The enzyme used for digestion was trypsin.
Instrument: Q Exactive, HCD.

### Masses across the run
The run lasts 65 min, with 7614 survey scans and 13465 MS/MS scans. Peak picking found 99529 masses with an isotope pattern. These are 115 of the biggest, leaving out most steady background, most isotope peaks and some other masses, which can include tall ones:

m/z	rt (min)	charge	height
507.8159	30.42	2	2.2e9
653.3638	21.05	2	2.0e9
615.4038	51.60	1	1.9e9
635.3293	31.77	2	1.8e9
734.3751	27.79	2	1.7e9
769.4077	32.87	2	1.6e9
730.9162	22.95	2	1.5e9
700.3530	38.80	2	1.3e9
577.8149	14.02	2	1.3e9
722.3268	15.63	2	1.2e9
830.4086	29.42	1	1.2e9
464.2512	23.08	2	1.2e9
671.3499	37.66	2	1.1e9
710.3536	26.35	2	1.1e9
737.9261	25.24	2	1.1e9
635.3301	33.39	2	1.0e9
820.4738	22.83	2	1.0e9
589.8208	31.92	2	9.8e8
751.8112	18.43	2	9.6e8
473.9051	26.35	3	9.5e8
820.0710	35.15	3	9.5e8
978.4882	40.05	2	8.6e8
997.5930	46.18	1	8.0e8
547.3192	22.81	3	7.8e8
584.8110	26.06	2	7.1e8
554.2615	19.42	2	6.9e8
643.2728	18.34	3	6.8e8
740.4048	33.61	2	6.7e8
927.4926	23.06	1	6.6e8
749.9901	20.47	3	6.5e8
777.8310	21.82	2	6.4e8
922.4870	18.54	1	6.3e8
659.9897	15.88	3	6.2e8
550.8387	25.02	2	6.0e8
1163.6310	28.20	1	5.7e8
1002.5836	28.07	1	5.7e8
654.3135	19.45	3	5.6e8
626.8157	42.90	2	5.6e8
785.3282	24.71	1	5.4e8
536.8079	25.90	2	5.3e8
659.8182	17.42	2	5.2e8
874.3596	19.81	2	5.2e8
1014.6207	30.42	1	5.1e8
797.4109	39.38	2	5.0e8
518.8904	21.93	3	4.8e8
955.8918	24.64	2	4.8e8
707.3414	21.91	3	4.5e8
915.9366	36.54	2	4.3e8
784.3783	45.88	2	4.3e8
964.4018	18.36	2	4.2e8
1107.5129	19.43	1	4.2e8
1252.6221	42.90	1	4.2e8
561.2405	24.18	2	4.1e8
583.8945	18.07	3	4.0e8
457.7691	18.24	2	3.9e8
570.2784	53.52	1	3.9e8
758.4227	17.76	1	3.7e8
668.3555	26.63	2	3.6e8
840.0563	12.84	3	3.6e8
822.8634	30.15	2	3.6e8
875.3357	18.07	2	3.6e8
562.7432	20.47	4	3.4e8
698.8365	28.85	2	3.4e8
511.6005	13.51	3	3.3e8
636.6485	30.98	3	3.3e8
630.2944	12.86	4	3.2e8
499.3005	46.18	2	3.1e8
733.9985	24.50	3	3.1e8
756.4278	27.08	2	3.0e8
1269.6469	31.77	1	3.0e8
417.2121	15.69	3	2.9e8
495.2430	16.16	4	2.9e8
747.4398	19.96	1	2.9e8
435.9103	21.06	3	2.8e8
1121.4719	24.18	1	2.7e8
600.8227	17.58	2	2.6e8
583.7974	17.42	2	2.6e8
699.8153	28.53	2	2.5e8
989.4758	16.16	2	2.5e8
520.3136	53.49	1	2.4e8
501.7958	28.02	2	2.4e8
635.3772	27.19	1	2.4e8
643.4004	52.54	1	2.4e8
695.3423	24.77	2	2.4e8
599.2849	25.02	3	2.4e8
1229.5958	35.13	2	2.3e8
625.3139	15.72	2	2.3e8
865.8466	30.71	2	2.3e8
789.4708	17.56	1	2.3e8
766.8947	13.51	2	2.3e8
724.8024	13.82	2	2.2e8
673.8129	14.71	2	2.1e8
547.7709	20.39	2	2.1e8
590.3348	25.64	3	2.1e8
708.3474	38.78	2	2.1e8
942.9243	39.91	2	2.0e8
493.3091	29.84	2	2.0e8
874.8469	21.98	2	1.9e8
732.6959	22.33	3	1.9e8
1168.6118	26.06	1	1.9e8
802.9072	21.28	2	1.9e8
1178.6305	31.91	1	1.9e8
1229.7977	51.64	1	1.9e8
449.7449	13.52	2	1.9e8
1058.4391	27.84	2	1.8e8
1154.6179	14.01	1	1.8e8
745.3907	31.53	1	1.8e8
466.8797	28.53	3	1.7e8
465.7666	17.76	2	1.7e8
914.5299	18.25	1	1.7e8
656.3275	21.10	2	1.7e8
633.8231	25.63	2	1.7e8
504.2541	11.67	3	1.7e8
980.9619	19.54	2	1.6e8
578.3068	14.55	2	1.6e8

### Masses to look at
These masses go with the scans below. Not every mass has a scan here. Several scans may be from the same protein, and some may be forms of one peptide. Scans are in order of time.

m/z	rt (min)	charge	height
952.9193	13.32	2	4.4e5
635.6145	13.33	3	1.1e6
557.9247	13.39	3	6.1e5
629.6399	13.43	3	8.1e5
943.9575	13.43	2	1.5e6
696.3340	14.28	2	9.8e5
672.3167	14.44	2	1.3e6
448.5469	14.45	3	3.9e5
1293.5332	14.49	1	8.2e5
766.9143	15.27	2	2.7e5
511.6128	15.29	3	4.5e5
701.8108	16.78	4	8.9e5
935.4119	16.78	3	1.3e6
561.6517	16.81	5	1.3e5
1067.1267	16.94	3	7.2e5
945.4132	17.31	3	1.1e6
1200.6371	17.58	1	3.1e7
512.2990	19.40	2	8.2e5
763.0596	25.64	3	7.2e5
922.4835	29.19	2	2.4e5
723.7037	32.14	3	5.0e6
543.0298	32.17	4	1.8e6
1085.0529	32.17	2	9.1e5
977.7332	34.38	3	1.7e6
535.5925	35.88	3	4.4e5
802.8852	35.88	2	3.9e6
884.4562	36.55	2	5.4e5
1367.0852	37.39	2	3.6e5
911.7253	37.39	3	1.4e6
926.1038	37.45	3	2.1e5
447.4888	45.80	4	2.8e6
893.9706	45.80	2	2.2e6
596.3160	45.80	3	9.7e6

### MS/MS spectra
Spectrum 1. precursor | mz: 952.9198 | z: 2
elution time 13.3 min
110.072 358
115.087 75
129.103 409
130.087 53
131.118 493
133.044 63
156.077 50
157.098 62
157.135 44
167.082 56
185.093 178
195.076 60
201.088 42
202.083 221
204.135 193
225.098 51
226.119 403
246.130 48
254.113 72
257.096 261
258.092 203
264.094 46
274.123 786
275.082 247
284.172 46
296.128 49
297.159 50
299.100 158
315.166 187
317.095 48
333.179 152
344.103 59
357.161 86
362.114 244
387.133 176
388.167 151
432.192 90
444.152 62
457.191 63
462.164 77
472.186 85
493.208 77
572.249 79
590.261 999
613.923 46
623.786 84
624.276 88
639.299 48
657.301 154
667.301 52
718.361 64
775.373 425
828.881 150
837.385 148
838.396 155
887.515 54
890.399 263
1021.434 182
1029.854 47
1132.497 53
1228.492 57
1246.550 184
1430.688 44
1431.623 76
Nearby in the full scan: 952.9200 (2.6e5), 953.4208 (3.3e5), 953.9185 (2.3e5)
Suggested sequence: LC(+57.02)NSPSPQMN(+0.98)GKPC(+57.02)EGK (prob. 99%)
Assigned peaks:
m/z 204.135: y2 +GK
m/z 333.179: y3 +E
m/z 493.208: y4 +C(+57.02)
m/z 590.261: y5 +P
m/z 718.361: y6 +K
m/z 775.373: y7 +G
m/z 890.399: y8 +N(+0.98)
m/z 1021.434: y9 +M
m/z 1246.550: y11 +PQ
m/z 623.786: y11^2+
m/z 667.301: y12^2+ +S
m/z 274.123: b2 +LC(+57.02)
m/z 388.167: b3 +N
m/z 572.249: b5 +SP
m/z 129.103: y1-18
m/z 130.087: y1-17
m/z 315.166: y3-18
m/z 1132.497: y10-17
m/z 457.191: b4-18
m/z 246.130: a2
m/z 157.098: internal-SP-28
m/z 167.082: internal-SP-18
m/z 185.093: internal-SP
m/z 202.083: internal-NS
m/z 226.119: internal-PQ
m/z 258.092: internal-PC(+57.02)
m/z 275.082: internal-C(+57.02)N
m/z 344.103: internal-C(+57.02)NS-18
m/z 357.161: internal-PQM
m/z 362.114: internal-C(+57.02)NS
m/z 387.133: internal-PC(+57.02)E
m/z 432.192: internal-MN(+0.98)GK
m/z 444.152: internal-PC(+57.02)EG
m/z 472.186: internal-PQMN(+0.98)
m/z 657.301: internal-PQMN(+0.98)GK
m/z 133.044: C(cam) immonium

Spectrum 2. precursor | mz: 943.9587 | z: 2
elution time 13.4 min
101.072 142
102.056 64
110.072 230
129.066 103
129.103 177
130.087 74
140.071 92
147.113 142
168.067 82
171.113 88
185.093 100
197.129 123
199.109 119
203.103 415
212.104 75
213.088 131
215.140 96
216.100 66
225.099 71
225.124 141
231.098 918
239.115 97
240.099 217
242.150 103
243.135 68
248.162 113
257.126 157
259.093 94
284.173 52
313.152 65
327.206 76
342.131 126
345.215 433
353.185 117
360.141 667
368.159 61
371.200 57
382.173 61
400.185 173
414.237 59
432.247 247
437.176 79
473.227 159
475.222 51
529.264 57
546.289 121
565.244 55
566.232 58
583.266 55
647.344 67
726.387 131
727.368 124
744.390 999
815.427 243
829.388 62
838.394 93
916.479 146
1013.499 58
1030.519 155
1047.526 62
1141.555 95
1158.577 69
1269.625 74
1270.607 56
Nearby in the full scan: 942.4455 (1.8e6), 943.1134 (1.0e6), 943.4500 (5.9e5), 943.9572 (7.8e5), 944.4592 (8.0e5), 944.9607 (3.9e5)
Suggested sequence: TEELQQQNTAPTNSPTK (prob. 99%)
Assigned peaks:
m/z 147.113: y1 +K
m/z 248.162: y2 +T
m/z 345.215: y3 +P
m/z 432.247: y4 +S
m/z 546.289: y5 +N
m/z 647.344: y6 +T
m/z 744.390: y7 +P
m/z 815.427: y8 +A
m/z 916.479: y9 +T
m/z 1030.519: y10 +N
m/z 1158.577: y11 +Q
m/z 231.098: b2 +TE
m/z 360.141: b3 +E
m/z 473.227: b4 +L
m/z 129.103: y1-18
m/z 130.087: y1-17
m/z 327.206: y3-18
m/z 414.237: y4-18
m/z 529.264: y5-17
m/z 726.387: y7-18
m/z 727.368: y7-17
m/z 1013.499: y10-17
m/z 1141.555: y11-17
m/z 213.088: b2-18
m/z 342.131: b3-18
m/z 203.103: a2
m/z 171.113: internal-PT-28
m/z 185.093: internal-SP
m/z 199.109: internal-PT
m/z 215.140: internal-EL-28
m/z 216.100: internal-NT
m/z 225.124: internal-EL-18
m/z 242.150: internal-LQ
m/z 243.135: internal-EL
m/z 257.126: internal-QQ
m/z 259.093: internal-EE
m/z 313.152: internal-PTN
m/z 400.185: internal-PTNS
m/z 101.072: Q immonium
m/z 102.056: E immonium

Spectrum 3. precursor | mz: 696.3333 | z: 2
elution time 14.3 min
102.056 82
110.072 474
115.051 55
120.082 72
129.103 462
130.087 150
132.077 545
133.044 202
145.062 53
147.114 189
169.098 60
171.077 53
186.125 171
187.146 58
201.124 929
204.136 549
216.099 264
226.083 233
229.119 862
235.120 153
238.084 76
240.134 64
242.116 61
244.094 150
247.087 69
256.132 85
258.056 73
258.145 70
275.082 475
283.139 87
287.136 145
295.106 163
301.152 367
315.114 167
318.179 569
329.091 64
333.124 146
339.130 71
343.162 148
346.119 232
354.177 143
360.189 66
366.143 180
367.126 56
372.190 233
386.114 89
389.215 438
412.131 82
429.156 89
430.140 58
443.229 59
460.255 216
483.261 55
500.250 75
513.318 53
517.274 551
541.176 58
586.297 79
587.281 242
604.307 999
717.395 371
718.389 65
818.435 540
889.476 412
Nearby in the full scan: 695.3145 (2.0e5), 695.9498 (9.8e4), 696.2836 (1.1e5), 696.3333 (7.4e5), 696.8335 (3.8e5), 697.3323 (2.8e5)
Suggested sequence: VENC(+57.02)ATLSGAANGK (prob. 99%)
Assigned peaks:
m/z 147.114: y1 +K
m/z 204.136: y2 +G
m/z 318.179: y3 +N
m/z 389.215: y4 +A
m/z 460.255: y5 +A
m/z 517.274: y6 +G
m/z 604.307: y7 +S
m/z 717.395: y8 +L
m/z 818.435: y9 +T
m/z 889.476: y10 +A
m/z 229.119: b2 +VE
m/z 343.162: b3 +N
m/z 129.103: y1-18
m/z 130.087: y1-17
m/z 186.125: y2-18
m/z 301.152: y3-17
m/z 372.190: y4-17
m/z 443.229: y5-17
m/z 500.250: y6-17
m/z 586.297: y7-18
m/z 587.281: y7-17
m/z 201.124: a2
m/z 145.062: internal-SG
m/z 216.099: internal-SGA
m/z 226.083: internal-EN-18
m/z 240.134: internal-LSG-18
m/z 244.094: internal-EN
m/z 247.087: internal-NC(+57.02)-28
m/z 258.145: internal-LSG
m/z 275.082: internal-NC(+57.02)
m/z 287.136: internal-SGAA
m/z 315.114: internal-C(+57.02)AT-18
m/z 333.124: internal-C(+57.02)AT
m/z 346.119: internal-NC(+57.02)A
m/z 102.056: E immonium
m/z 133.044: C(cam) immonium

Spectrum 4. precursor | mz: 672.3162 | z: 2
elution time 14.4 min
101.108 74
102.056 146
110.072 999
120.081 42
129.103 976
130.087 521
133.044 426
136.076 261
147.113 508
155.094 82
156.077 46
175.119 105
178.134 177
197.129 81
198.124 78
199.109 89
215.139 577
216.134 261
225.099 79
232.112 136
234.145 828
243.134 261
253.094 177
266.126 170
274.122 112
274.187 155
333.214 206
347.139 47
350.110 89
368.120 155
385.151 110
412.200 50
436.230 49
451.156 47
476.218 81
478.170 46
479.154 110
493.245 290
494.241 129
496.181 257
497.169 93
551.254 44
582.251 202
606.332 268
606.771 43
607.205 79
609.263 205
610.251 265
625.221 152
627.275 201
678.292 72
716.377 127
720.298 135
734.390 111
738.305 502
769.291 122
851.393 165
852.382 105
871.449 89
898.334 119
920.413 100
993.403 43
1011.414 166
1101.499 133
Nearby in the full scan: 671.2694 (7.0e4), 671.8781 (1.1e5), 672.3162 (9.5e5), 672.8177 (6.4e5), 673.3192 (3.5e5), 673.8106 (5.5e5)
Suggested sequence: LEDDHQLC(+57.02)VSK (prob. 99%)
Assigned peaks:
m/z 147.113: y1 +K
m/z 234.145: y2 +S
m/z 333.214: y3 +V
m/z 493.245: y4 +C(+57.02)
m/z 606.332: y5 +L
m/z 734.390: y6 +Q
m/z 871.449: y7 +H
m/z 436.230: y7^2+
m/z 1101.499: y9 +DD
m/z 551.254: y9^2+
m/z 243.134: b2 +LE
m/z 610.251: b5 +DDH
m/z 738.305: b6 +Q
m/z 851.393: b7 +L
m/z 1011.414: b8 +C(+57.02)
m/z 129.103: y1-18
m/z 130.087: y1-17
m/z 216.134: y2-18
m/z 476.218: y4-17
m/z 716.377: y6-18
m/z 606.771: y10-18^2+
m/z 720.298: b6-18
m/z 993.403: b8-18
m/z 215.139: a2
m/z 582.251: a5
m/z 225.099: internal-DH-28
m/z 253.094: internal-DH
m/z 266.126: internal-HQ
m/z 274.122: internal-LC(+57.02)
m/z 347.139: internal-C(+57.02)VS
m/z 368.120: internal-DDH
m/z 496.181: internal-DDHQ
m/z 101.108: K immonium
m/z 102.056: E immonium
m/z 110.072: H immonium
m/z 133.044: C(cam) immonium

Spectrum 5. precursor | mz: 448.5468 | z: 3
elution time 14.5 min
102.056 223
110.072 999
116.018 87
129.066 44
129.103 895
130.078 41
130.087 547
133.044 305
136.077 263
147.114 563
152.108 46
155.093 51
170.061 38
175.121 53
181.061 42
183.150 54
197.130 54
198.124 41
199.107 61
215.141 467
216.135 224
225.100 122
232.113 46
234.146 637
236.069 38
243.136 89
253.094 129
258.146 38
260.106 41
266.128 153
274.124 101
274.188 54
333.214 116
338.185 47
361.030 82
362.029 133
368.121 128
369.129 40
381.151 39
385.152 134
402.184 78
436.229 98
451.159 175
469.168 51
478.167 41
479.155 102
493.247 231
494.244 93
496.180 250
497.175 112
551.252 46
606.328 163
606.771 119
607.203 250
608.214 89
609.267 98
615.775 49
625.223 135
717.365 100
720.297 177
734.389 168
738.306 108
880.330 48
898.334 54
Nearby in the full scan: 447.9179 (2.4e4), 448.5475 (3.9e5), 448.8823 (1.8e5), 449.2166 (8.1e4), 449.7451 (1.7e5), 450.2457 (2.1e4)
Same neutral mass as scan 4, at another charge and at about the same time. Recurring here: that scan's y1, y2, y3, y4, y5, y6, y7^2+ and y9^2+.
Suggested sequence: LEDDHQLC(+57.02)VSK (prob. 99%)
Assigned peaks:
m/z 147.114: y1 +K
m/z 234.146: y2 +S
m/z 333.214: y3 +V
m/z 493.247: y4 +C(+57.02)
m/z 606.328: y5 +L
m/z 734.389: y6 +Q
m/z 436.229: y7^2+ +H
m/z 551.252: y9^2+ +DD
m/z 615.775: y10^2+ +E
m/z 243.136: b2 +LE
m/z 738.306: b6
m/z 129.103: y1-18
m/z 130.087: y1-17
m/z 216.135: y2-18
m/z 717.365: y6-17
m/z 606.771: y10-18^2+
m/z 720.297: b6-18
m/z 215.141: a2
m/z 225.100: internal-DH-28
m/z 232.113: internal-C(+57.02)V-28
m/z 253.094: internal-DH
m/z 260.106: internal-C(+57.02)V
m/z 266.128: internal-HQ
m/z 274.124: internal-LC(+57.02)
m/z 368.121: internal-DDH
m/z 381.151: internal-DHQ
m/z 402.184: internal-QLC(+57.02)
m/z 496.180: internal-DDHQ
m/z 102.056: E immonium
m/z 110.072: H immonium
m/z 133.044: C(cam) immonium

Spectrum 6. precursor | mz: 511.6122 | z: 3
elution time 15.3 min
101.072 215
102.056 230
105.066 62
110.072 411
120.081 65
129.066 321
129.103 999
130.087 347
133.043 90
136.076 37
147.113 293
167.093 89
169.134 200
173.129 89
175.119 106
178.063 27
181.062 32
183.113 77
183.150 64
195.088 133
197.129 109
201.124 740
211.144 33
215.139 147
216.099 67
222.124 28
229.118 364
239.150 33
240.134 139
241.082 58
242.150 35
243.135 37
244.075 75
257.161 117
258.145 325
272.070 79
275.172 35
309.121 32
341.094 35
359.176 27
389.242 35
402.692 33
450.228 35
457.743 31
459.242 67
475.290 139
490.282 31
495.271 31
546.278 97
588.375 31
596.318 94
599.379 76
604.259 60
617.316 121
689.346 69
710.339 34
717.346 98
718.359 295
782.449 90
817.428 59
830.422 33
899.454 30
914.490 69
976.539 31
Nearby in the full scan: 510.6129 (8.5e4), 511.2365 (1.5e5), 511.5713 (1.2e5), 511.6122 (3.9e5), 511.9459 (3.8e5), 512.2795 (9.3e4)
Suggested sequence: VEISQGHGHISLQK (prob. 99%)
Assigned peaks:
m/z 147.113: y1 +K
m/z 275.172: y2 +Q
m/z 475.290: y4 +SL
m/z 588.375: y5 +I
m/z 782.449: y7 +GH
m/z 976.539: y9 +GH
m/z 596.318: y11^2+ +SQ
m/z 229.118: b2 +VE
m/z 129.103: y1-18
m/z 130.087: y1-17
m/z 257.161: y2-18
m/z 258.145: y2-17
m/z 201.124: a2
m/z 101.072: Q immonium
m/z 102.056: E immonium
m/z 110.072: H immonium

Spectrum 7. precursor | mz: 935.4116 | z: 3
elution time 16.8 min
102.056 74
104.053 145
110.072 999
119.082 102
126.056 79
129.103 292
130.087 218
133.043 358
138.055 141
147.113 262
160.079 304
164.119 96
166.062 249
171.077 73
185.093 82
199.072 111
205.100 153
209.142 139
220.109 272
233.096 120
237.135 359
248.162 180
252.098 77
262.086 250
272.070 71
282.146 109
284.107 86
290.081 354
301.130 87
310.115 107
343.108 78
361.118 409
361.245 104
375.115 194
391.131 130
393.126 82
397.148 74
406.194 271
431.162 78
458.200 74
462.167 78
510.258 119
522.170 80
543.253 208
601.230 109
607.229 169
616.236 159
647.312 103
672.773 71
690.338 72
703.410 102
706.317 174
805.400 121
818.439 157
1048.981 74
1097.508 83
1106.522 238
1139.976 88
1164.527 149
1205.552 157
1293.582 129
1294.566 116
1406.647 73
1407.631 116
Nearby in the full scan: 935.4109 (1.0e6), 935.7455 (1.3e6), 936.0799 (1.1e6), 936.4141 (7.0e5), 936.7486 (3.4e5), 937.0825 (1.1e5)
Suggested sequence: MTC(+57.02)EAPPSVEHGTTTPSSEVYHSGDK (prob. 90%)
Assigned peaks:
m/z 147.113: y1 +K
m/z 406.194: y4 +SGD
m/z 543.253: y5 +H
m/z 706.317: y6 +Y
m/z 1205.552: y11
m/z 1407.631: y13 +TT
m/z 1106.522: y21^2+
m/z 233.096: b2 +MT
m/z 393.126: b3 +C(+57.02)
m/z 522.170: b4 +E
m/z 129.103: y1-18
m/z 130.087: y1-17
m/z 1048.981: y20-18^2+
m/z 1097.508: y21-18^2+
m/z 375.115: b3-18
m/z 205.100: a2
m/z 282.146: internal-PPS
m/z 343.108: internal-C(+57.02)EA-18
m/z 361.118: internal-C(+57.02)EA
m/z 391.131: internal-TC(+57.02)E
m/z 397.148: internal-HSGD
m/z 462.167: internal-TC(+57.02)EA
m/z 510.258: internal-PPSVE
m/z 647.312: internal-PPSVEH
m/z 102.056: E immonium
m/z 104.053: M immonium
m/z 110.072: H immonium
m/z 133.043: C(cam) immonium

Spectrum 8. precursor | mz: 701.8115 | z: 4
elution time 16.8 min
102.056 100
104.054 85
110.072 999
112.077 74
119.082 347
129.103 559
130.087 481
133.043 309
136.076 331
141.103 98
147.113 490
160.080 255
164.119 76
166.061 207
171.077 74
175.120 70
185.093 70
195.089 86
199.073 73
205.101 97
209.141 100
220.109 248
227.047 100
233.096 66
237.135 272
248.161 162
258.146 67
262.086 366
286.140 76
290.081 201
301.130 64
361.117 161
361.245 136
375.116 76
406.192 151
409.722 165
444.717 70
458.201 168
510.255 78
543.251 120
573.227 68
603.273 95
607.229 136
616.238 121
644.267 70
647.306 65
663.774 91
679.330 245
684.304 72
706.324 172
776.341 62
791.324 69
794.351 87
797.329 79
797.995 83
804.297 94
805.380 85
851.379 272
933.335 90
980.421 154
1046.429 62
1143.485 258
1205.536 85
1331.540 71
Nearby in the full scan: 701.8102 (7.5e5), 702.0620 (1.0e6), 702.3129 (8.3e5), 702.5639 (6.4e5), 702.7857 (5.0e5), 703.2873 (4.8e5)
The same neutral mass as scan 7, in a different charge state and at about the same time. The peaks in common include scan 7's b2, y1, y4, y5, y6 and y11.
Suggested sequence: MTC(+57.02)EAPPSVEHGTTTPSSEVYHSGDK (prob. 90%)
Assigned peaks:
m/z 147.113: y1 +K
m/z 406.192: y4 +SGD
m/z 543.251: y5 +H
m/z 706.324: y6 +Y
m/z 805.380: y7 +V
m/z 1205.536: y11
m/z 603.273: y11^2+
m/z 233.096: b2 +MT
m/z 129.103: y1-18
m/z 130.087: y1-17
m/z 195.089: y4-17^2+
m/z 375.116: b3-18
m/z 791.324: b15-18^2+
m/z 205.101: a2
m/z 286.140: internal-TPS
m/z 361.117: internal-C(+57.02)EA
m/z 510.255: internal-PPSVE
m/z 102.056: E immonium
m/z 104.054: M immonium
m/z 110.072: H immonium
m/z 133.043: C(cam) immonium
m/z 136.076: Y immonium

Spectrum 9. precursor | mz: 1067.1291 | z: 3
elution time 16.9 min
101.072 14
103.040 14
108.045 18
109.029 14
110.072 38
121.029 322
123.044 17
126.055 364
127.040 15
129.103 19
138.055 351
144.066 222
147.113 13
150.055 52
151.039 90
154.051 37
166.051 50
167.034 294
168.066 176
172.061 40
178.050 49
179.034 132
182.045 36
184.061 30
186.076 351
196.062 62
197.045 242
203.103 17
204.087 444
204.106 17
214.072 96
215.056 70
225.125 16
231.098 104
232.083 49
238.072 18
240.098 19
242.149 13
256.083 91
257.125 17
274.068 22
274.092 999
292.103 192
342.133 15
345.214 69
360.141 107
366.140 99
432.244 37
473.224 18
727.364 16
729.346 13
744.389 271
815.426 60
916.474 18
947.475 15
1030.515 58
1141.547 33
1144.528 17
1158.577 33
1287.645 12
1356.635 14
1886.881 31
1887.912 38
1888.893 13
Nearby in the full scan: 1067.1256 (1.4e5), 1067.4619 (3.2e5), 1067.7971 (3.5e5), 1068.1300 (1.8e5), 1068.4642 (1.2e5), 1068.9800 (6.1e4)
Suggested sequence: unknown

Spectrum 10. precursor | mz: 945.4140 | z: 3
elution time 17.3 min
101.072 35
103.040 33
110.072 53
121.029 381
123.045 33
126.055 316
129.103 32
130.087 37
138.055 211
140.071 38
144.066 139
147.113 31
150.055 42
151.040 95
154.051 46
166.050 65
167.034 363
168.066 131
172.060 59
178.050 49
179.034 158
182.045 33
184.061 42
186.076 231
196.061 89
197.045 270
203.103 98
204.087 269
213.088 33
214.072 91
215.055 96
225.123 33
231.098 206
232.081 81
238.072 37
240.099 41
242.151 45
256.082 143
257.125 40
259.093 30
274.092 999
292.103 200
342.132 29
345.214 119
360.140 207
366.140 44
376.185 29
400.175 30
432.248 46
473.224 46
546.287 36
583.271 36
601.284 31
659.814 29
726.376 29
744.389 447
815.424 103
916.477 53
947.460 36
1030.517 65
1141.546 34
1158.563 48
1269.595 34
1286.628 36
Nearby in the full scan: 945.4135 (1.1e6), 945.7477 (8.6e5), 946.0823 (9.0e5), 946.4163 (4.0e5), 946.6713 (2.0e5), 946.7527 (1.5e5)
Suggested sequence: none found

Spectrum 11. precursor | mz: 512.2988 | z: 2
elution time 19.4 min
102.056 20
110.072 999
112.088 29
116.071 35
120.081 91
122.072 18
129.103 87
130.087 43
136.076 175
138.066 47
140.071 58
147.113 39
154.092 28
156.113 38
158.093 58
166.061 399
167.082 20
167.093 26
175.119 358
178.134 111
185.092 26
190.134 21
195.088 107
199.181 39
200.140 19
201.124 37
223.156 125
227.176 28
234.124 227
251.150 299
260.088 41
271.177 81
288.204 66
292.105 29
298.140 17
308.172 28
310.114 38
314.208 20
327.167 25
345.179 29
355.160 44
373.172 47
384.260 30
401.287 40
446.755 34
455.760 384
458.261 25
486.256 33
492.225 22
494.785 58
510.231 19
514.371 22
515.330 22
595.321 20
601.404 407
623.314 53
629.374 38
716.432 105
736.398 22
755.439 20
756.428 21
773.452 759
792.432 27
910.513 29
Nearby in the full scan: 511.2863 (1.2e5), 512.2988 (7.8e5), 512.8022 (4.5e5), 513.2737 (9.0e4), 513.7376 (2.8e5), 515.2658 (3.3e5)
Suggested sequence: IHGDSLLLR (prob. 99%)
Assigned peaks:
m/z 175.119: y1 +R
m/z 288.204: y2 +L
m/z 401.287: y3 +L
m/z 514.371: y4 +L
m/z 601.404: y5 +S
m/z 716.432: y6 +D
m/z 773.452: y7 +G
m/z 910.513: y8 +H
m/z 455.760: y8^2+
m/z 251.150: b2 +IH
m/z 308.172: b3 +G
m/z 510.231: b5 +DS
m/z 623.314: b6 +L
m/z 736.398: b7 +L
m/z 158.093: y1-17
m/z 271.177: y2-17
m/z 384.260: y3-17
m/z 755.439: y7-18
m/z 756.428: y7-17
m/z 446.755: y8-18^2+
m/z 492.225: b5-18
m/z 223.156: a2
m/z 595.321: a6
m/z 167.093: internal-HG-28
m/z 195.088: internal-HG
m/z 199.181: internal-LL-28
m/z 201.124: internal-SL
m/z 227.176: internal-LL
m/z 260.088: internal-GDS
m/z 310.114: internal-HGD
m/z 314.208: internal-SLL
m/z 373.172: internal-GDSL
m/z 110.072: H immonium
m/z 112.088: R-17 immonium

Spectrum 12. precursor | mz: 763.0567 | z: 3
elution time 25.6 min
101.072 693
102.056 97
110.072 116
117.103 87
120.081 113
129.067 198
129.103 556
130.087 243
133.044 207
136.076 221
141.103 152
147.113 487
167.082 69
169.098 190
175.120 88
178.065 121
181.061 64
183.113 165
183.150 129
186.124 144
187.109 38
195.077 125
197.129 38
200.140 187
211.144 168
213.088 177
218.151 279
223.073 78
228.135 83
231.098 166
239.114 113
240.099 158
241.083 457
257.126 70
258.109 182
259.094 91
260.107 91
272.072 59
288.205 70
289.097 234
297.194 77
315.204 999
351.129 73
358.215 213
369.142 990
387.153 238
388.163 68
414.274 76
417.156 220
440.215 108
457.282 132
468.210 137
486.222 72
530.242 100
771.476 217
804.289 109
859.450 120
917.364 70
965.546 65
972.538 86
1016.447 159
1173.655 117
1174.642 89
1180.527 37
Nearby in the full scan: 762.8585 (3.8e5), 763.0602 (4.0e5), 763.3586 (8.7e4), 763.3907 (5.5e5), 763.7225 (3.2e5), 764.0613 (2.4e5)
Suggested sequence: EEQVVC(+57.02)QQLGC(+57.02)GKPIFVPAK (prob. 90%)
Assigned peaks:
m/z 147.113: y1 +K
m/z 218.151: y2 +A
m/z 315.204: y3 +P
m/z 414.274: y4 +V
m/z 771.476: y7 +PIF
m/z 1173.655: y11
m/z 259.094: b2 +EE
m/z 387.153: b3 +Q
m/z 486.222: b4 +V
m/z 129.103: y1-18
m/z 130.087: y1-17
m/z 200.140: y2-18
m/z 297.194: y3-18
m/z 241.083: b2-18
m/z 369.142: b3-18
m/z 468.210: b4-18
m/z 102.056: a1
m/z 231.098: a2
m/z 141.103: internal-PA-28
m/z 169.098: internal-PA
m/z 183.150: internal-PI-28
m/z 186.124: internal-GK
m/z 197.129: internal-VP
m/z 211.144: internal-PI
m/z 228.135: internal-QV
m/z 240.099: internal-EQ-18
m/z 257.126: internal-QQ
m/z 258.109: internal-EQ
m/z 260.107: internal-VC(+57.02)
m/z 289.097: internal-C(+57.02)Q
m/z 358.215: internal-PIF
m/z 417.156: internal-C(+57.02)QQ
m/z 457.282: internal-PIFV
m/z 530.242: internal-C(+57.02)QQL
m/z 101.072: Q immonium
m/z 120.081: F immonium
m/z 133.044: C(cam) immonium

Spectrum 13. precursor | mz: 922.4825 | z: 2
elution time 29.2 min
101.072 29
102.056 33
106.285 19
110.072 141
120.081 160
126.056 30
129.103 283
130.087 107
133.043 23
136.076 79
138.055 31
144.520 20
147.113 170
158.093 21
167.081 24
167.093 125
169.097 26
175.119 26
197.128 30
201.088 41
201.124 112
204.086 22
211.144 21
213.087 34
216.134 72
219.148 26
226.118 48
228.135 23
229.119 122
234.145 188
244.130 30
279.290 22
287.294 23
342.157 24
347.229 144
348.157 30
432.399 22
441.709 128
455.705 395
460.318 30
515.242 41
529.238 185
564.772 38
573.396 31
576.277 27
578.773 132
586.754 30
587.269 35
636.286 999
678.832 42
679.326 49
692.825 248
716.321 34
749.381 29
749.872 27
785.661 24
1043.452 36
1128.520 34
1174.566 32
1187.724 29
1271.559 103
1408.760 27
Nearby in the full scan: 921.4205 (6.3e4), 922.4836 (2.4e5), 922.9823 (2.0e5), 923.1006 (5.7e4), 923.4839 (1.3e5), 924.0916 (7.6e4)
Suggested sequence: VESDREH(+57.02)FVDLLLSK (prob. 75%) / other (prob. 25%)
Assigned peaks:
m/z 147.113: y1 +K
m/z 234.145: y2 +S
m/z 347.229: y3 +L
m/z 460.318: y4 +L
m/z 573.396: y5 +L
m/z 229.119: b2 +VE
m/z 716.321: b6
m/z 455.705: b7^2+ +H(+57.02)
m/z 529.238: b8^2+ +F
m/z 578.773: b9^2+ +V
m/z 1271.559: b10 +D
m/z 636.286: b10^2+
m/z 692.825: b11^2+ +L
m/z 129.103: y1-18
m/z 130.087: y1-17
m/z 216.134: y2-18
m/z 201.124: a2
m/z 342.157: internal-H(+57.02)F
m/z 102.056: E immonium
m/z 110.072: H immonium
m/z 120.081: F immonium

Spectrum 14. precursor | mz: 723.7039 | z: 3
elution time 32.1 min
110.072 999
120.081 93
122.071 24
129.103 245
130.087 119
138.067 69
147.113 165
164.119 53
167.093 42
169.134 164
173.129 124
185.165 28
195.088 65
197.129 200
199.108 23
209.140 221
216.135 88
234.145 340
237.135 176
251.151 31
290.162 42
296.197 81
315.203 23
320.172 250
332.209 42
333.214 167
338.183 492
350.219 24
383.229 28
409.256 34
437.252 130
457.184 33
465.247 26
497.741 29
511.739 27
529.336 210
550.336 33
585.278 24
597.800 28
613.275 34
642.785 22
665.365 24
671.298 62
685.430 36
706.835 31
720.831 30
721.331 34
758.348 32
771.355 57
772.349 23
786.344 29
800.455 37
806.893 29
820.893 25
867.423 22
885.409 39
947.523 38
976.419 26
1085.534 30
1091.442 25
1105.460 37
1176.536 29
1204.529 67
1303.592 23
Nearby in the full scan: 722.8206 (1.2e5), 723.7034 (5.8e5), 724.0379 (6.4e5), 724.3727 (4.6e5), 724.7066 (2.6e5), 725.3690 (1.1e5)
Suggested sequence: SLHVLDTFDGHFDGVPVVSK (prob. 99%)
Assigned peaks:
m/z 147.113: y1 +K
m/z 234.145: y2 +S
m/z 333.214: y3 +V
m/z 529.336: y5 +PV
m/z 685.430: y7 +GV
m/z 800.455: y8 +D
m/z 947.523: y9 +F
m/z 338.183: b3 +SLH
m/z 437.252: b4 +V
m/z 550.336: b5 +L
m/z 665.365: b6 +D
m/z 1085.534: b10
m/z 771.355: b14^2+
m/z 820.893: b15^2+ +V
m/z 129.103: y1-18
m/z 130.087: y1-17
m/z 216.135: y2-18
m/z 315.203: y3-18
m/z 320.172: b3-18
m/z 173.129: a2
m/z 409.256: a4
m/z 167.093: internal-GH-28
m/z 169.134: internal-VP-28
m/z 195.088: internal-GH
m/z 197.129: internal-VP
m/z 209.140: internal-HV-28
m/z 237.135: internal-HV
m/z 251.151: internal-LH
m/z 296.197: internal-VPV
m/z 350.219: internal-LHV
m/z 383.229: internal-PVVS
m/z 457.184: internal-FDGH
m/z 465.247: internal-HVLD
m/z 110.072: H immonium
m/z 120.081: F immonium

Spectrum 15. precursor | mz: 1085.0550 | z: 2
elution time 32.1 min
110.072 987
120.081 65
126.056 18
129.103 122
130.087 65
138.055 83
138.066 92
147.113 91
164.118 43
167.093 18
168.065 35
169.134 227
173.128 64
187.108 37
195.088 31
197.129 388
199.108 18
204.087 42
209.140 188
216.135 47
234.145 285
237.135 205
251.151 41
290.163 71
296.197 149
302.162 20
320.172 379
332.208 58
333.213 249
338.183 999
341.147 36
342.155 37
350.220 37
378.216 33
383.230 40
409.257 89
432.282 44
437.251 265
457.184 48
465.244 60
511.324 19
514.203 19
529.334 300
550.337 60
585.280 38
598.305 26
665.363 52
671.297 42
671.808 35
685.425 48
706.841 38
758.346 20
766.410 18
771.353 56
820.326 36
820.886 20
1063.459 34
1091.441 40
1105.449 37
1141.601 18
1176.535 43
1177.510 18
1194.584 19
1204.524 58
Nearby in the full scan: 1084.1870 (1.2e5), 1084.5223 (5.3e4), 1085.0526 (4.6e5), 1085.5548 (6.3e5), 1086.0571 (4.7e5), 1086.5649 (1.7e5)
The same neutral mass as scan 14, at another charge and at about the same time. The peaks in common include scan 14's b6, b14^2+, b15^2+, y1, y2, y3, y5 and y7.
Suggested sequence: SLHVLDTFDGHFDGVPVVSK (prob. 99%)
Assigned peaks:
m/z 147.113: y1 +K
m/z 234.145: y2 +S
m/z 333.213: y3 +V
m/z 432.282: y4 +V
m/z 529.334: y5 +P
m/z 685.425: y7 +GV
m/z 1141.601: y11
m/z 338.183: b3 +SLH
m/z 437.251: b4 +V
m/z 550.337: b5 +L
m/z 665.363: b6 +D
m/z 766.410: b7 +T
m/z 771.353: b14^2+
m/z 820.886: b15^2+ +V
m/z 129.103: y1-18
m/z 130.087: y1-17
m/z 216.135: y2-18
m/z 511.324: y5-18
m/z 320.172: b3-18
m/z 173.128: a2
m/z 409.257: a4
m/z 167.093: internal-GH-28
m/z 169.134: internal-VP-28
m/z 187.108: internal-VS
m/z 195.088: internal-GH
m/z 197.129: internal-VP
m/z 209.140: internal-HV-28
m/z 237.135: internal-HV
m/z 251.151: internal-LH
m/z 296.197: internal-VPV
m/z 342.155: internal-GHF
m/z 350.220: internal-LHV
m/z 383.230: internal-PVVS
m/z 457.184: internal-FDGH
m/z 465.244: internal-HVLD
m/z 110.072: H immonium
m/z 120.081: F immonium

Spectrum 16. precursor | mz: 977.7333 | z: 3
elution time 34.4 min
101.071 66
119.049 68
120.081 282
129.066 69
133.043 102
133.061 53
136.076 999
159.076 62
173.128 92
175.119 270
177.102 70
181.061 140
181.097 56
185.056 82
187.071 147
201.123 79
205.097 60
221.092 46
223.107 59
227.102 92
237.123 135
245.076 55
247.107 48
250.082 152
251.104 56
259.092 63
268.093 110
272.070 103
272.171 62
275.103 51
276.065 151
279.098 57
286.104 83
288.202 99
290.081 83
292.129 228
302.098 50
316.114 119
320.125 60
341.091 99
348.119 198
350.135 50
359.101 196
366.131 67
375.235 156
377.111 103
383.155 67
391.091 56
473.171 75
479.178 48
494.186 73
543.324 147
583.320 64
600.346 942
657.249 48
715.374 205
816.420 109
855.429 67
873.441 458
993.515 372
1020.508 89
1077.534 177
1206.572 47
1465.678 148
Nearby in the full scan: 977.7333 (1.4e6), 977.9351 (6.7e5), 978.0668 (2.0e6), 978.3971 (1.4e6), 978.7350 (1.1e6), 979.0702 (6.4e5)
Suggested sequence: DSYQYGEEVTYDC(+57.02)DEGFGTDGPASIR (prob. 99%)
Assigned peaks:
m/z 175.119: y1 +R
m/z 288.202: y2 +I
m/z 375.235: y3 +S
m/z 543.324: y5 +PA
m/z 600.346: y6 +G
m/z 715.374: y7 +D
m/z 816.420: y8 +T
m/z 873.441: y9 +G
m/z 1020.508: y10 +F
m/z 1077.534: y11 +G
m/z 1206.572: y12 +E
m/z 366.131: b3 +DSY
m/z 494.186: b4 +Q
m/z 657.249: b5 +Y
m/z 583.320: y6-17
m/z 855.429: y9-18
m/z 185.056: b2-18
m/z 348.119: b3-18
m/z 159.076: internal-GT
m/z 173.128: internal-VT-28
m/z 177.102: internal-GF-28
m/z 187.071: internal-GE
m/z 201.123: internal-VT
m/z 205.097: internal-GF
m/z 221.092: internal-YG
m/z 223.107: internal-SY-28
m/z 245.076: internal-DE
m/z 251.104: internal-SY
m/z 259.092: internal-EE
m/z 276.065: internal-DC(+57.02)
m/z 279.098: internal-YD
m/z 292.129: internal-YQ
m/z 302.098: internal-DEG
m/z 316.114: internal-GEE
m/z 350.135: internal-YGE
m/z 391.091: internal-DC(+57.02)D
m/z 479.178: internal-YGEE
m/z 101.071: Q immonium
m/z 120.081: F immonium
m/z 133.043: C(cam) immonium
m/z 136.076: Y immonium

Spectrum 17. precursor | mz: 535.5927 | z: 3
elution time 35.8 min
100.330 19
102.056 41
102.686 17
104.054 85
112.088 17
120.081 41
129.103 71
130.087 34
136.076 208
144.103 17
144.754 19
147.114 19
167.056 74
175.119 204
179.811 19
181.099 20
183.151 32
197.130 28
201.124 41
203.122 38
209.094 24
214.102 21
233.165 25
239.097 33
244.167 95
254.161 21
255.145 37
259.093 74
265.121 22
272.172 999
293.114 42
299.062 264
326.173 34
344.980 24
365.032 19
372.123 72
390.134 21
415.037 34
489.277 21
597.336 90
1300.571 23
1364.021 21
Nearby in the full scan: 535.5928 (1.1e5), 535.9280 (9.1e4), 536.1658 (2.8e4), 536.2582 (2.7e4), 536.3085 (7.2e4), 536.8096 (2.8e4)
Suggested sequence: EEMVYELNPLDPR (prob. 90%)
Assigned peaks:
m/z 175.119: y1 +R
m/z 272.172: y2 +P
m/z 597.336: y5 +PLD
m/z 259.093: b2 +EE
m/z 390.134: b3 +M
m/z 254.161: y2-18
m/z 255.145: y2-17
m/z 372.123: b3-18
m/z 102.056: a1
m/z 265.121: internal-YE-28
m/z 293.114: internal-YE
m/z 326.173: internal-PLD
m/z 104.054: M immonium
m/z 112.088: R-17 immonium
m/z 136.076: Y immonium

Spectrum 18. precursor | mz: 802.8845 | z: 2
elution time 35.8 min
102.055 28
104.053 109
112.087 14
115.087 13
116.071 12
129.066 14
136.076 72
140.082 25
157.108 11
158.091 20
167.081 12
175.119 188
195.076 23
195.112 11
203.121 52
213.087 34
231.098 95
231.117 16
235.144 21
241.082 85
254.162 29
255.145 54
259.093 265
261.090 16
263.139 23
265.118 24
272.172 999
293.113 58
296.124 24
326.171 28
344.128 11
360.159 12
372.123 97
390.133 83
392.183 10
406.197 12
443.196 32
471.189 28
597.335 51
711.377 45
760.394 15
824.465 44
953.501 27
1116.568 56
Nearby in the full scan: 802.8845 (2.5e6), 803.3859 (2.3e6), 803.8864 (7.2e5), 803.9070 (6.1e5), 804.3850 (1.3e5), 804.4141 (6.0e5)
The same neutral mass as scan 17, in a different charge state and at about the same time. The peaks in common include that scan's b2, b3, y1, y2 and y5.
Suggested sequence: EEMVYELNPLDPR (prob. 99%)
Assigned peaks:
m/z 175.119: y1 +R
m/z 272.172: y2 +P
m/z 597.335: y5 +PLD
m/z 711.377: y6 +N
m/z 824.465: y7 +L
m/z 953.501: y8 +E
m/z 1116.568: y9 +Y
m/z 259.093: b2 +EE
m/z 390.133: b3 +M
m/z 157.108: y1-18
m/z 158.091: y1-17
m/z 254.162: y2-18
m/z 255.145: y2-17
m/z 241.082: b2-18
m/z 372.123: b3-18
m/z 471.189: b4-18
m/z 102.055: a1
m/z 231.098: a2
m/z 203.121: internal-MV-28
m/z 213.087: internal-DP
m/z 231.117: internal-MV
m/z 235.144: internal-VY-28
m/z 261.090: internal-EM
m/z 263.139: internal-VY
m/z 265.118: internal-YE-28
m/z 293.113: internal-YE
m/z 326.171: internal-PLD
m/z 360.159: internal-EMV
m/z 392.183: internal-VYE
m/z 406.197: internal-YEL
m/z 104.053: M immonium
m/z 112.087: R-17 immonium
m/z 136.076: Y immonium

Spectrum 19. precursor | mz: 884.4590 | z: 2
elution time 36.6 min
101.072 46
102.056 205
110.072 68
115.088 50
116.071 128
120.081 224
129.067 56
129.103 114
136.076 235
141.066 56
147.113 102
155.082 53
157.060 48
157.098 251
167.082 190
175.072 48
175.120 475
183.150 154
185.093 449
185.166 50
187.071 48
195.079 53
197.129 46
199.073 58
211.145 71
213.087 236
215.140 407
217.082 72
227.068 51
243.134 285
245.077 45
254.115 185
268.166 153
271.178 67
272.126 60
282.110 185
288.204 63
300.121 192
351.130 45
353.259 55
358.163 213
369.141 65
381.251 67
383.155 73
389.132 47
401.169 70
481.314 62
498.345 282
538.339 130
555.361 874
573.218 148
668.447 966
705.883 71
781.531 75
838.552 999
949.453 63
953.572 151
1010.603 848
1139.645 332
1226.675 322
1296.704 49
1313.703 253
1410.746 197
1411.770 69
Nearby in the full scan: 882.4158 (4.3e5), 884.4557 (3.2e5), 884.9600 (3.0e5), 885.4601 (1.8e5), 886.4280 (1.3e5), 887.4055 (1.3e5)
Suggested sequence: LEDPSSEGDGILGPIIR (prob. 99%)
Assigned peaks:
m/z 175.120: y1 +R
m/z 288.204: y2 +I
m/z 498.345: y4 +PI
m/z 555.361: y5 +G
m/z 668.447: y6 +L
m/z 781.531: y7 +I
m/z 838.552: y8 +G
m/z 953.572: y9 +D
m/z 1010.603: y10 +G
m/z 1139.645: y11 +E
m/z 1226.675: y12 +S
m/z 1313.703: y13 +S
m/z 1410.746: y14 +P
m/z 705.883: y14^2+
m/z 243.134: b2 +LE
m/z 358.163: b3 +D
m/z 271.178: y2-17
m/z 481.314: y4-17
m/z 538.339: y5-17
m/z 215.140: a2
m/z 155.082: internal-GP
m/z 157.060: internal-SS-18
m/z 157.098: internal-PS-28
m/z 167.082: internal-PS-18
m/z 175.072: internal-SS
m/z 183.150: internal-PI-28
m/z 185.093: internal-PS
m/z 187.071: internal-EG
m/z 199.073: internal-SE-18
m/z 211.145: internal-PI
m/z 213.087: internal-DP
m/z 217.082: internal-SE
m/z 227.068: internal-ED-18
m/z 245.077: internal-ED
m/z 254.115: internal-PSS-18
m/z 268.166: internal-LGP
m/z 272.126: internal-PSS
m/z 282.110: internal-DPS-18
m/z 300.121: internal-DPS
m/z 381.251: internal-ILGP
m/z 389.132: internal-SEGD
m/z 401.169: internal-PSSE
m/z 573.218: internal-PSSEGD
m/z 102.056: E immonium

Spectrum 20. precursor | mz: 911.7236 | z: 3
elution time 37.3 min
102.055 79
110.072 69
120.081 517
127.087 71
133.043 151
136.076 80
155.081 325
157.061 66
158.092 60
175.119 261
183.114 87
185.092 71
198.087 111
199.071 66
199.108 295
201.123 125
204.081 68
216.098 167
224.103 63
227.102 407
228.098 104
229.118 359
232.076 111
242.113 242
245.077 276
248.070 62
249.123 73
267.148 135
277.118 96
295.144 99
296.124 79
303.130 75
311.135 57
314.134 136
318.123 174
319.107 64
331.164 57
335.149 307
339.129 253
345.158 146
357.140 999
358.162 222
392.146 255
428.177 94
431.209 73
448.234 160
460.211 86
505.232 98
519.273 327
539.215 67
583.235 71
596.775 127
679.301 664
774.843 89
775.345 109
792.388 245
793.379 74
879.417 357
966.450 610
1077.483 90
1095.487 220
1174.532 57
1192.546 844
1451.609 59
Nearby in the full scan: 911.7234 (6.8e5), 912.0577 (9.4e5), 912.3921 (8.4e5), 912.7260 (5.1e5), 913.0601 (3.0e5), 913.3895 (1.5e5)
Suggested sequence: LDEFFSQSC(+57.02)APGSDPESSLC(+57.02)ALC(+57.02)R (prob. 99%)
Assigned peaks:
m/z 175.119: y1 +R
m/z 335.149: y2 +C(+57.02)
m/z 448.234: y3 +L
m/z 519.273: y4 +A
m/z 679.301: y5 +C(+57.02)
m/z 792.388: y6 +L
m/z 879.417: y7 +S
m/z 966.450: y8 +S
m/z 1095.487: y9 +E
m/z 1192.546: y10 +P
m/z 596.775: y10^2+
m/z 774.843: y14^2+
m/z 229.118: b2 +LD
m/z 358.162: b3 +E
m/z 505.232: b4 +F
m/z 158.092: y1-17
m/z 318.123: y2-17
m/z 431.209: y3-17
m/z 1077.483: y9-18
m/z 1174.532: y10-18
m/z 201.123: a2
m/z 127.087: internal-PG-28
m/z 155.081: internal-PG
m/z 198.087: internal-SQ-18
m/z 199.108: internal-PE-28
m/z 204.081: internal-C(+57.02)A-28
m/z 216.098: internal-SQ
m/z 224.103: internal-PGS-18
m/z 227.102: internal-PE
m/z 232.076: internal-C(+57.02)A
m/z 242.113: internal-PGS
m/z 245.077: internal-DE
m/z 248.070: internal-SC(+57.02)
m/z 249.123: internal-EF-28
m/z 267.148: internal-FF-28
m/z 277.118: internal-EF
m/z 295.144: internal-FF
m/z 296.124: internal-PES-18
m/z 303.130: internal-SQS
m/z 314.134: internal-PES
m/z 319.107: internal-SC(+57.02)A
m/z 345.158: internal-LC(+57.02)A
m/z 357.140: internal-PGSD
m/z 392.146: internal-DEF
m/z 539.215: internal-DEFF
m/z 583.235: internal-PGSDPE
m/z 102.055: E immonium
m/z 120.081: F immonium
m/z 133.043: C(cam) immonium
m/z 775.345: y14^2+ 13C

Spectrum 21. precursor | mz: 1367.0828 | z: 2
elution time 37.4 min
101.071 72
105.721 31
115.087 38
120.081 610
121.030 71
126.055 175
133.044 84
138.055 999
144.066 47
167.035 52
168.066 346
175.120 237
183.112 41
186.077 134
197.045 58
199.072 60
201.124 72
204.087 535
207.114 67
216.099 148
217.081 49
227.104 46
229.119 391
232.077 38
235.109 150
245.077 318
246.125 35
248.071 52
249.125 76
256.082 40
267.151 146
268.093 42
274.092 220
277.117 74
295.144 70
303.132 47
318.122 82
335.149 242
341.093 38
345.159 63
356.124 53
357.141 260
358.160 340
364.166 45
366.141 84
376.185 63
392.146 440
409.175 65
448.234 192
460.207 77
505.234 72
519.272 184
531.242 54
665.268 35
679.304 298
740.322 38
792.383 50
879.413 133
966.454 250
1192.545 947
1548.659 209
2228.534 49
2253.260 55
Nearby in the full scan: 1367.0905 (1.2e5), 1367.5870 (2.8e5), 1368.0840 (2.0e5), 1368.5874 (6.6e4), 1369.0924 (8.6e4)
The same neutral mass as scan 20, at another charge and at about the same time. Recurring here: that scan's y2, y3, y4, y5, y6, y7, y8 and y10.
Suggested sequence: LDEFFSQSC(+57.02)APGSDPESSLC(+57.02)ALC(+57.02)R (prob. 99%)
Assigned peaks:
m/z 175.120: y1 +R
m/z 335.149: y2 +C(+57.02)
m/z 448.234: y3 +L
m/z 519.272: y4 +A
m/z 679.304: y5 +C(+57.02)
m/z 792.383: y6 +L
m/z 879.413: y7 +S
m/z 966.454: y8 +S
m/z 1192.545: y10 +PE
m/z 1548.659: y14
m/z 229.119: b2 +LD
m/z 358.160: b3 +E
m/z 505.234: b4 +F
m/z 318.122: y2-17
m/z 201.124: a2
m/z 199.072: internal-ES-18
m/z 207.114: internal-FS-28
m/z 216.099: internal-SQ
m/z 217.081: internal-ES
m/z 227.104: internal-PE
m/z 232.077: internal-C(+57.02)A
m/z 235.109: internal-FS
m/z 245.077: internal-DE
m/z 248.071: internal-SC(+57.02)
m/z 249.125: internal-EF-28
m/z 267.151: internal-FF-28
m/z 277.117: internal-EF
m/z 295.144: internal-FF
m/z 303.132: internal-SQS
m/z 345.159: internal-LC(+57.02)A
m/z 357.141: internal-PGSD
m/z 392.146: internal-DEF
m/z 101.071: Q immonium
m/z 120.081: F immonium
m/z 133.044: C(cam) immonium

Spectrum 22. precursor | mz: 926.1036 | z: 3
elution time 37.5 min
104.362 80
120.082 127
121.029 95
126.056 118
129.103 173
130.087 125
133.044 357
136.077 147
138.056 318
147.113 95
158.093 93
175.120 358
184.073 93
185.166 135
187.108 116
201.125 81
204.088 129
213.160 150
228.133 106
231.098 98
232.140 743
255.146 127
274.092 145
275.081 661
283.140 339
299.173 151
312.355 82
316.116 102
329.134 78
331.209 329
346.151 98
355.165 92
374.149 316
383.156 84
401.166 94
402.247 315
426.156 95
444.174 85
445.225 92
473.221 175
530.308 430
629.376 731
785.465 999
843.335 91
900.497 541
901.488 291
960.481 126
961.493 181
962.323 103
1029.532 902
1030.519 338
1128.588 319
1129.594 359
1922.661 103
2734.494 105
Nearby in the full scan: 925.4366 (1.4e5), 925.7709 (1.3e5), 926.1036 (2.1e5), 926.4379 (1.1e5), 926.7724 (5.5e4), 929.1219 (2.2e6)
Suggested sequence: GGC(+57.02)VVNDDSSQEADVLVEDGVVQAVGR isolated at M+2 (prob. 98%)
Assigned peaks:
m/z 175.120: y1 +R
m/z 232.140: y2 +G
m/z 331.209: y3 +V
m/z 402.247: y4 +A
m/z 530.308: y5 +Q
m/z 629.376: y6 +V
m/z 785.465: y8 +GV
m/z 900.497: y9 +D
m/z 1029.532: y10 +E
m/z 1128.588: y11 +V
m/z 275.081: b3 +GGC(+57.02)
m/z 374.149: b4 +V
m/z 473.221: b5 +V
m/z 158.093: y1-17
m/z 445.225: a5
m/z 185.166: internal-VL-28
m/z 213.160: internal-VL
m/z 228.133: internal-VQ
m/z 299.173: internal-VQA
m/z 316.116: internal-EAD
m/z 401.166: internal-VEDG
m/z 444.174: internal-VNDD
m/z 133.044: C(cam) immonium
m/z 1129.594: y11 13C

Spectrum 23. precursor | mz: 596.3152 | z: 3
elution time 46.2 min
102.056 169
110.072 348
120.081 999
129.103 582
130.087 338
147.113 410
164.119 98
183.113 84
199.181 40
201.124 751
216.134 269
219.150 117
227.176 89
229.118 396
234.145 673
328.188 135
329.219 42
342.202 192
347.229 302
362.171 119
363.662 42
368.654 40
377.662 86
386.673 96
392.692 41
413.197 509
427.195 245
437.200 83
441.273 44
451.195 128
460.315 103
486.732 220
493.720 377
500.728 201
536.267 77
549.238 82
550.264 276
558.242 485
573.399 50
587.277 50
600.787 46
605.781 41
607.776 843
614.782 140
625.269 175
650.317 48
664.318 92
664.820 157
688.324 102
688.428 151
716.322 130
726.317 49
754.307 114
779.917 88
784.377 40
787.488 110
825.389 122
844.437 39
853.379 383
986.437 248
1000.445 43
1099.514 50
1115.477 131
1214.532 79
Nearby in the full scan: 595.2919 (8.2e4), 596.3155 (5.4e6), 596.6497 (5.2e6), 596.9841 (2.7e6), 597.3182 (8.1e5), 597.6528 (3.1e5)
Suggested sequence: VESDREHFVDLLLSK (prob. 99%)
Assigned peaks:
m/z 147.113: y1 +K
m/z 234.145: y2 +S
m/z 347.229: y3 +L
m/z 460.315: y4 +L
m/z 573.399: y5 +L
m/z 688.428: y6 +D
m/z 787.488: y7 +V
m/z 779.917: y13^2+
m/z 844.437: y14^2+ +E
m/z 229.118: b2 +VE
m/z 587.277: b5 +SDR
m/z 716.322: b6 +E
m/z 853.379: b7 +H
m/z 427.195: b7^2+
m/z 1000.445: b8 +F
m/z 500.728: b8^2+
m/z 1099.514: b9 +V
m/z 550.264: b9^2+
m/z 1214.532: b10 +D
m/z 607.776: b10^2+
m/z 664.318: b11^2+ +L
m/z 129.103: y1-18
m/z 130.087: y1-17
m/z 216.134: y2-18
m/z 329.219: y3-18
m/z 201.124: a2
m/z 688.324: a6
m/z 825.389: a7
m/z 199.181: internal-LL-28
m/z 227.176: internal-LL
m/z 328.188: internal-VDL
m/z 342.202: internal-DLL
m/z 362.171: internal-FVD
m/z 441.273: internal-VDLL
m/z 102.056: E immonium
m/z 110.072: H immonium
m/z 120.081: F immonium

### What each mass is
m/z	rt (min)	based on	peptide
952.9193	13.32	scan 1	LC(+57.02)NSPSPQMN(+0.98)GKPC(+57.02)EGK
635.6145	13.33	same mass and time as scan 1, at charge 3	LC(+57.02)NSPSPQMN(+0.98)GKPC(+57.02)EGK
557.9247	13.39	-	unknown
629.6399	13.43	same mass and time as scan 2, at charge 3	TEELQQQNTAPTNSPTK
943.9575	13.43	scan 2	TEELQQQNTAPTNSPTK
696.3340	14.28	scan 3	VENC(+57.02)ATLSGAANGK
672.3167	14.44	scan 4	LEDDHQLC(+57.02)VSK
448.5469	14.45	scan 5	LEDDHQLC(+57.02)VSK
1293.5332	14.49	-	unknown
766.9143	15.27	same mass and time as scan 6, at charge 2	VEISQGHGHISLQK
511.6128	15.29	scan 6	VEISQGHGHISLQK
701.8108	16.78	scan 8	MTC(+57.02)EAPPSVEHGTTTPSSEVYHSGDK
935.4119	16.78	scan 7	MTC(+57.02)EAPPSVEHGTTTPSSEVYHSGDK
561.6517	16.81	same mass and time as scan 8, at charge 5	MTC(+57.02)EAPPSVEHGTTTPSSEVYHSGDK
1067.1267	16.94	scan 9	unknown
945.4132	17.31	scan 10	unknown
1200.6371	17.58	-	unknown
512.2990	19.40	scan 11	IHGDSLLLR
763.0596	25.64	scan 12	EEQVVC(+57.02)QQLGC(+57.02)GKPIFVPAK
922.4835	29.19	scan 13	VESDREH(+57.02)FVDLLLSK (uncertain)
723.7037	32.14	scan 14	SLHVLDTFDGHFDGVPVVSK
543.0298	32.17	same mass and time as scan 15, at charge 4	SLHVLDTFDGHFDGVPVVSK
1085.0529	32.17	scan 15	SLHVLDTFDGHFDGVPVVSK
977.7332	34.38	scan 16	DSYQYGEEVTYDC(+57.02)DEGFGTDGPASIR
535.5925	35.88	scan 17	EEMVYELNPLDPR
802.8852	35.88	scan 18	EEMVYELNPLDPR
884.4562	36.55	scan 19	LEDPSSEGDGILGPIIR
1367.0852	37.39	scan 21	LDEFFSQSC(+57.02)APGSDPESSLC(+57.02)ALC(+57.02)R
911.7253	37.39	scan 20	LDEFFSQSC(+57.02)APGSDPESSLC(+57.02)ALC(+57.02)R
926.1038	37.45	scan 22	GGC(+57.02)VVNDDSSQEADVLVEDGVVQAVGR isolated at M+2
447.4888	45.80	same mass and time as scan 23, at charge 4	VESDREHFVDLLLSK
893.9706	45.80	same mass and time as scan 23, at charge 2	VESDREHFVDLLLSK
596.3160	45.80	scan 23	VESDREHFVDLLLSK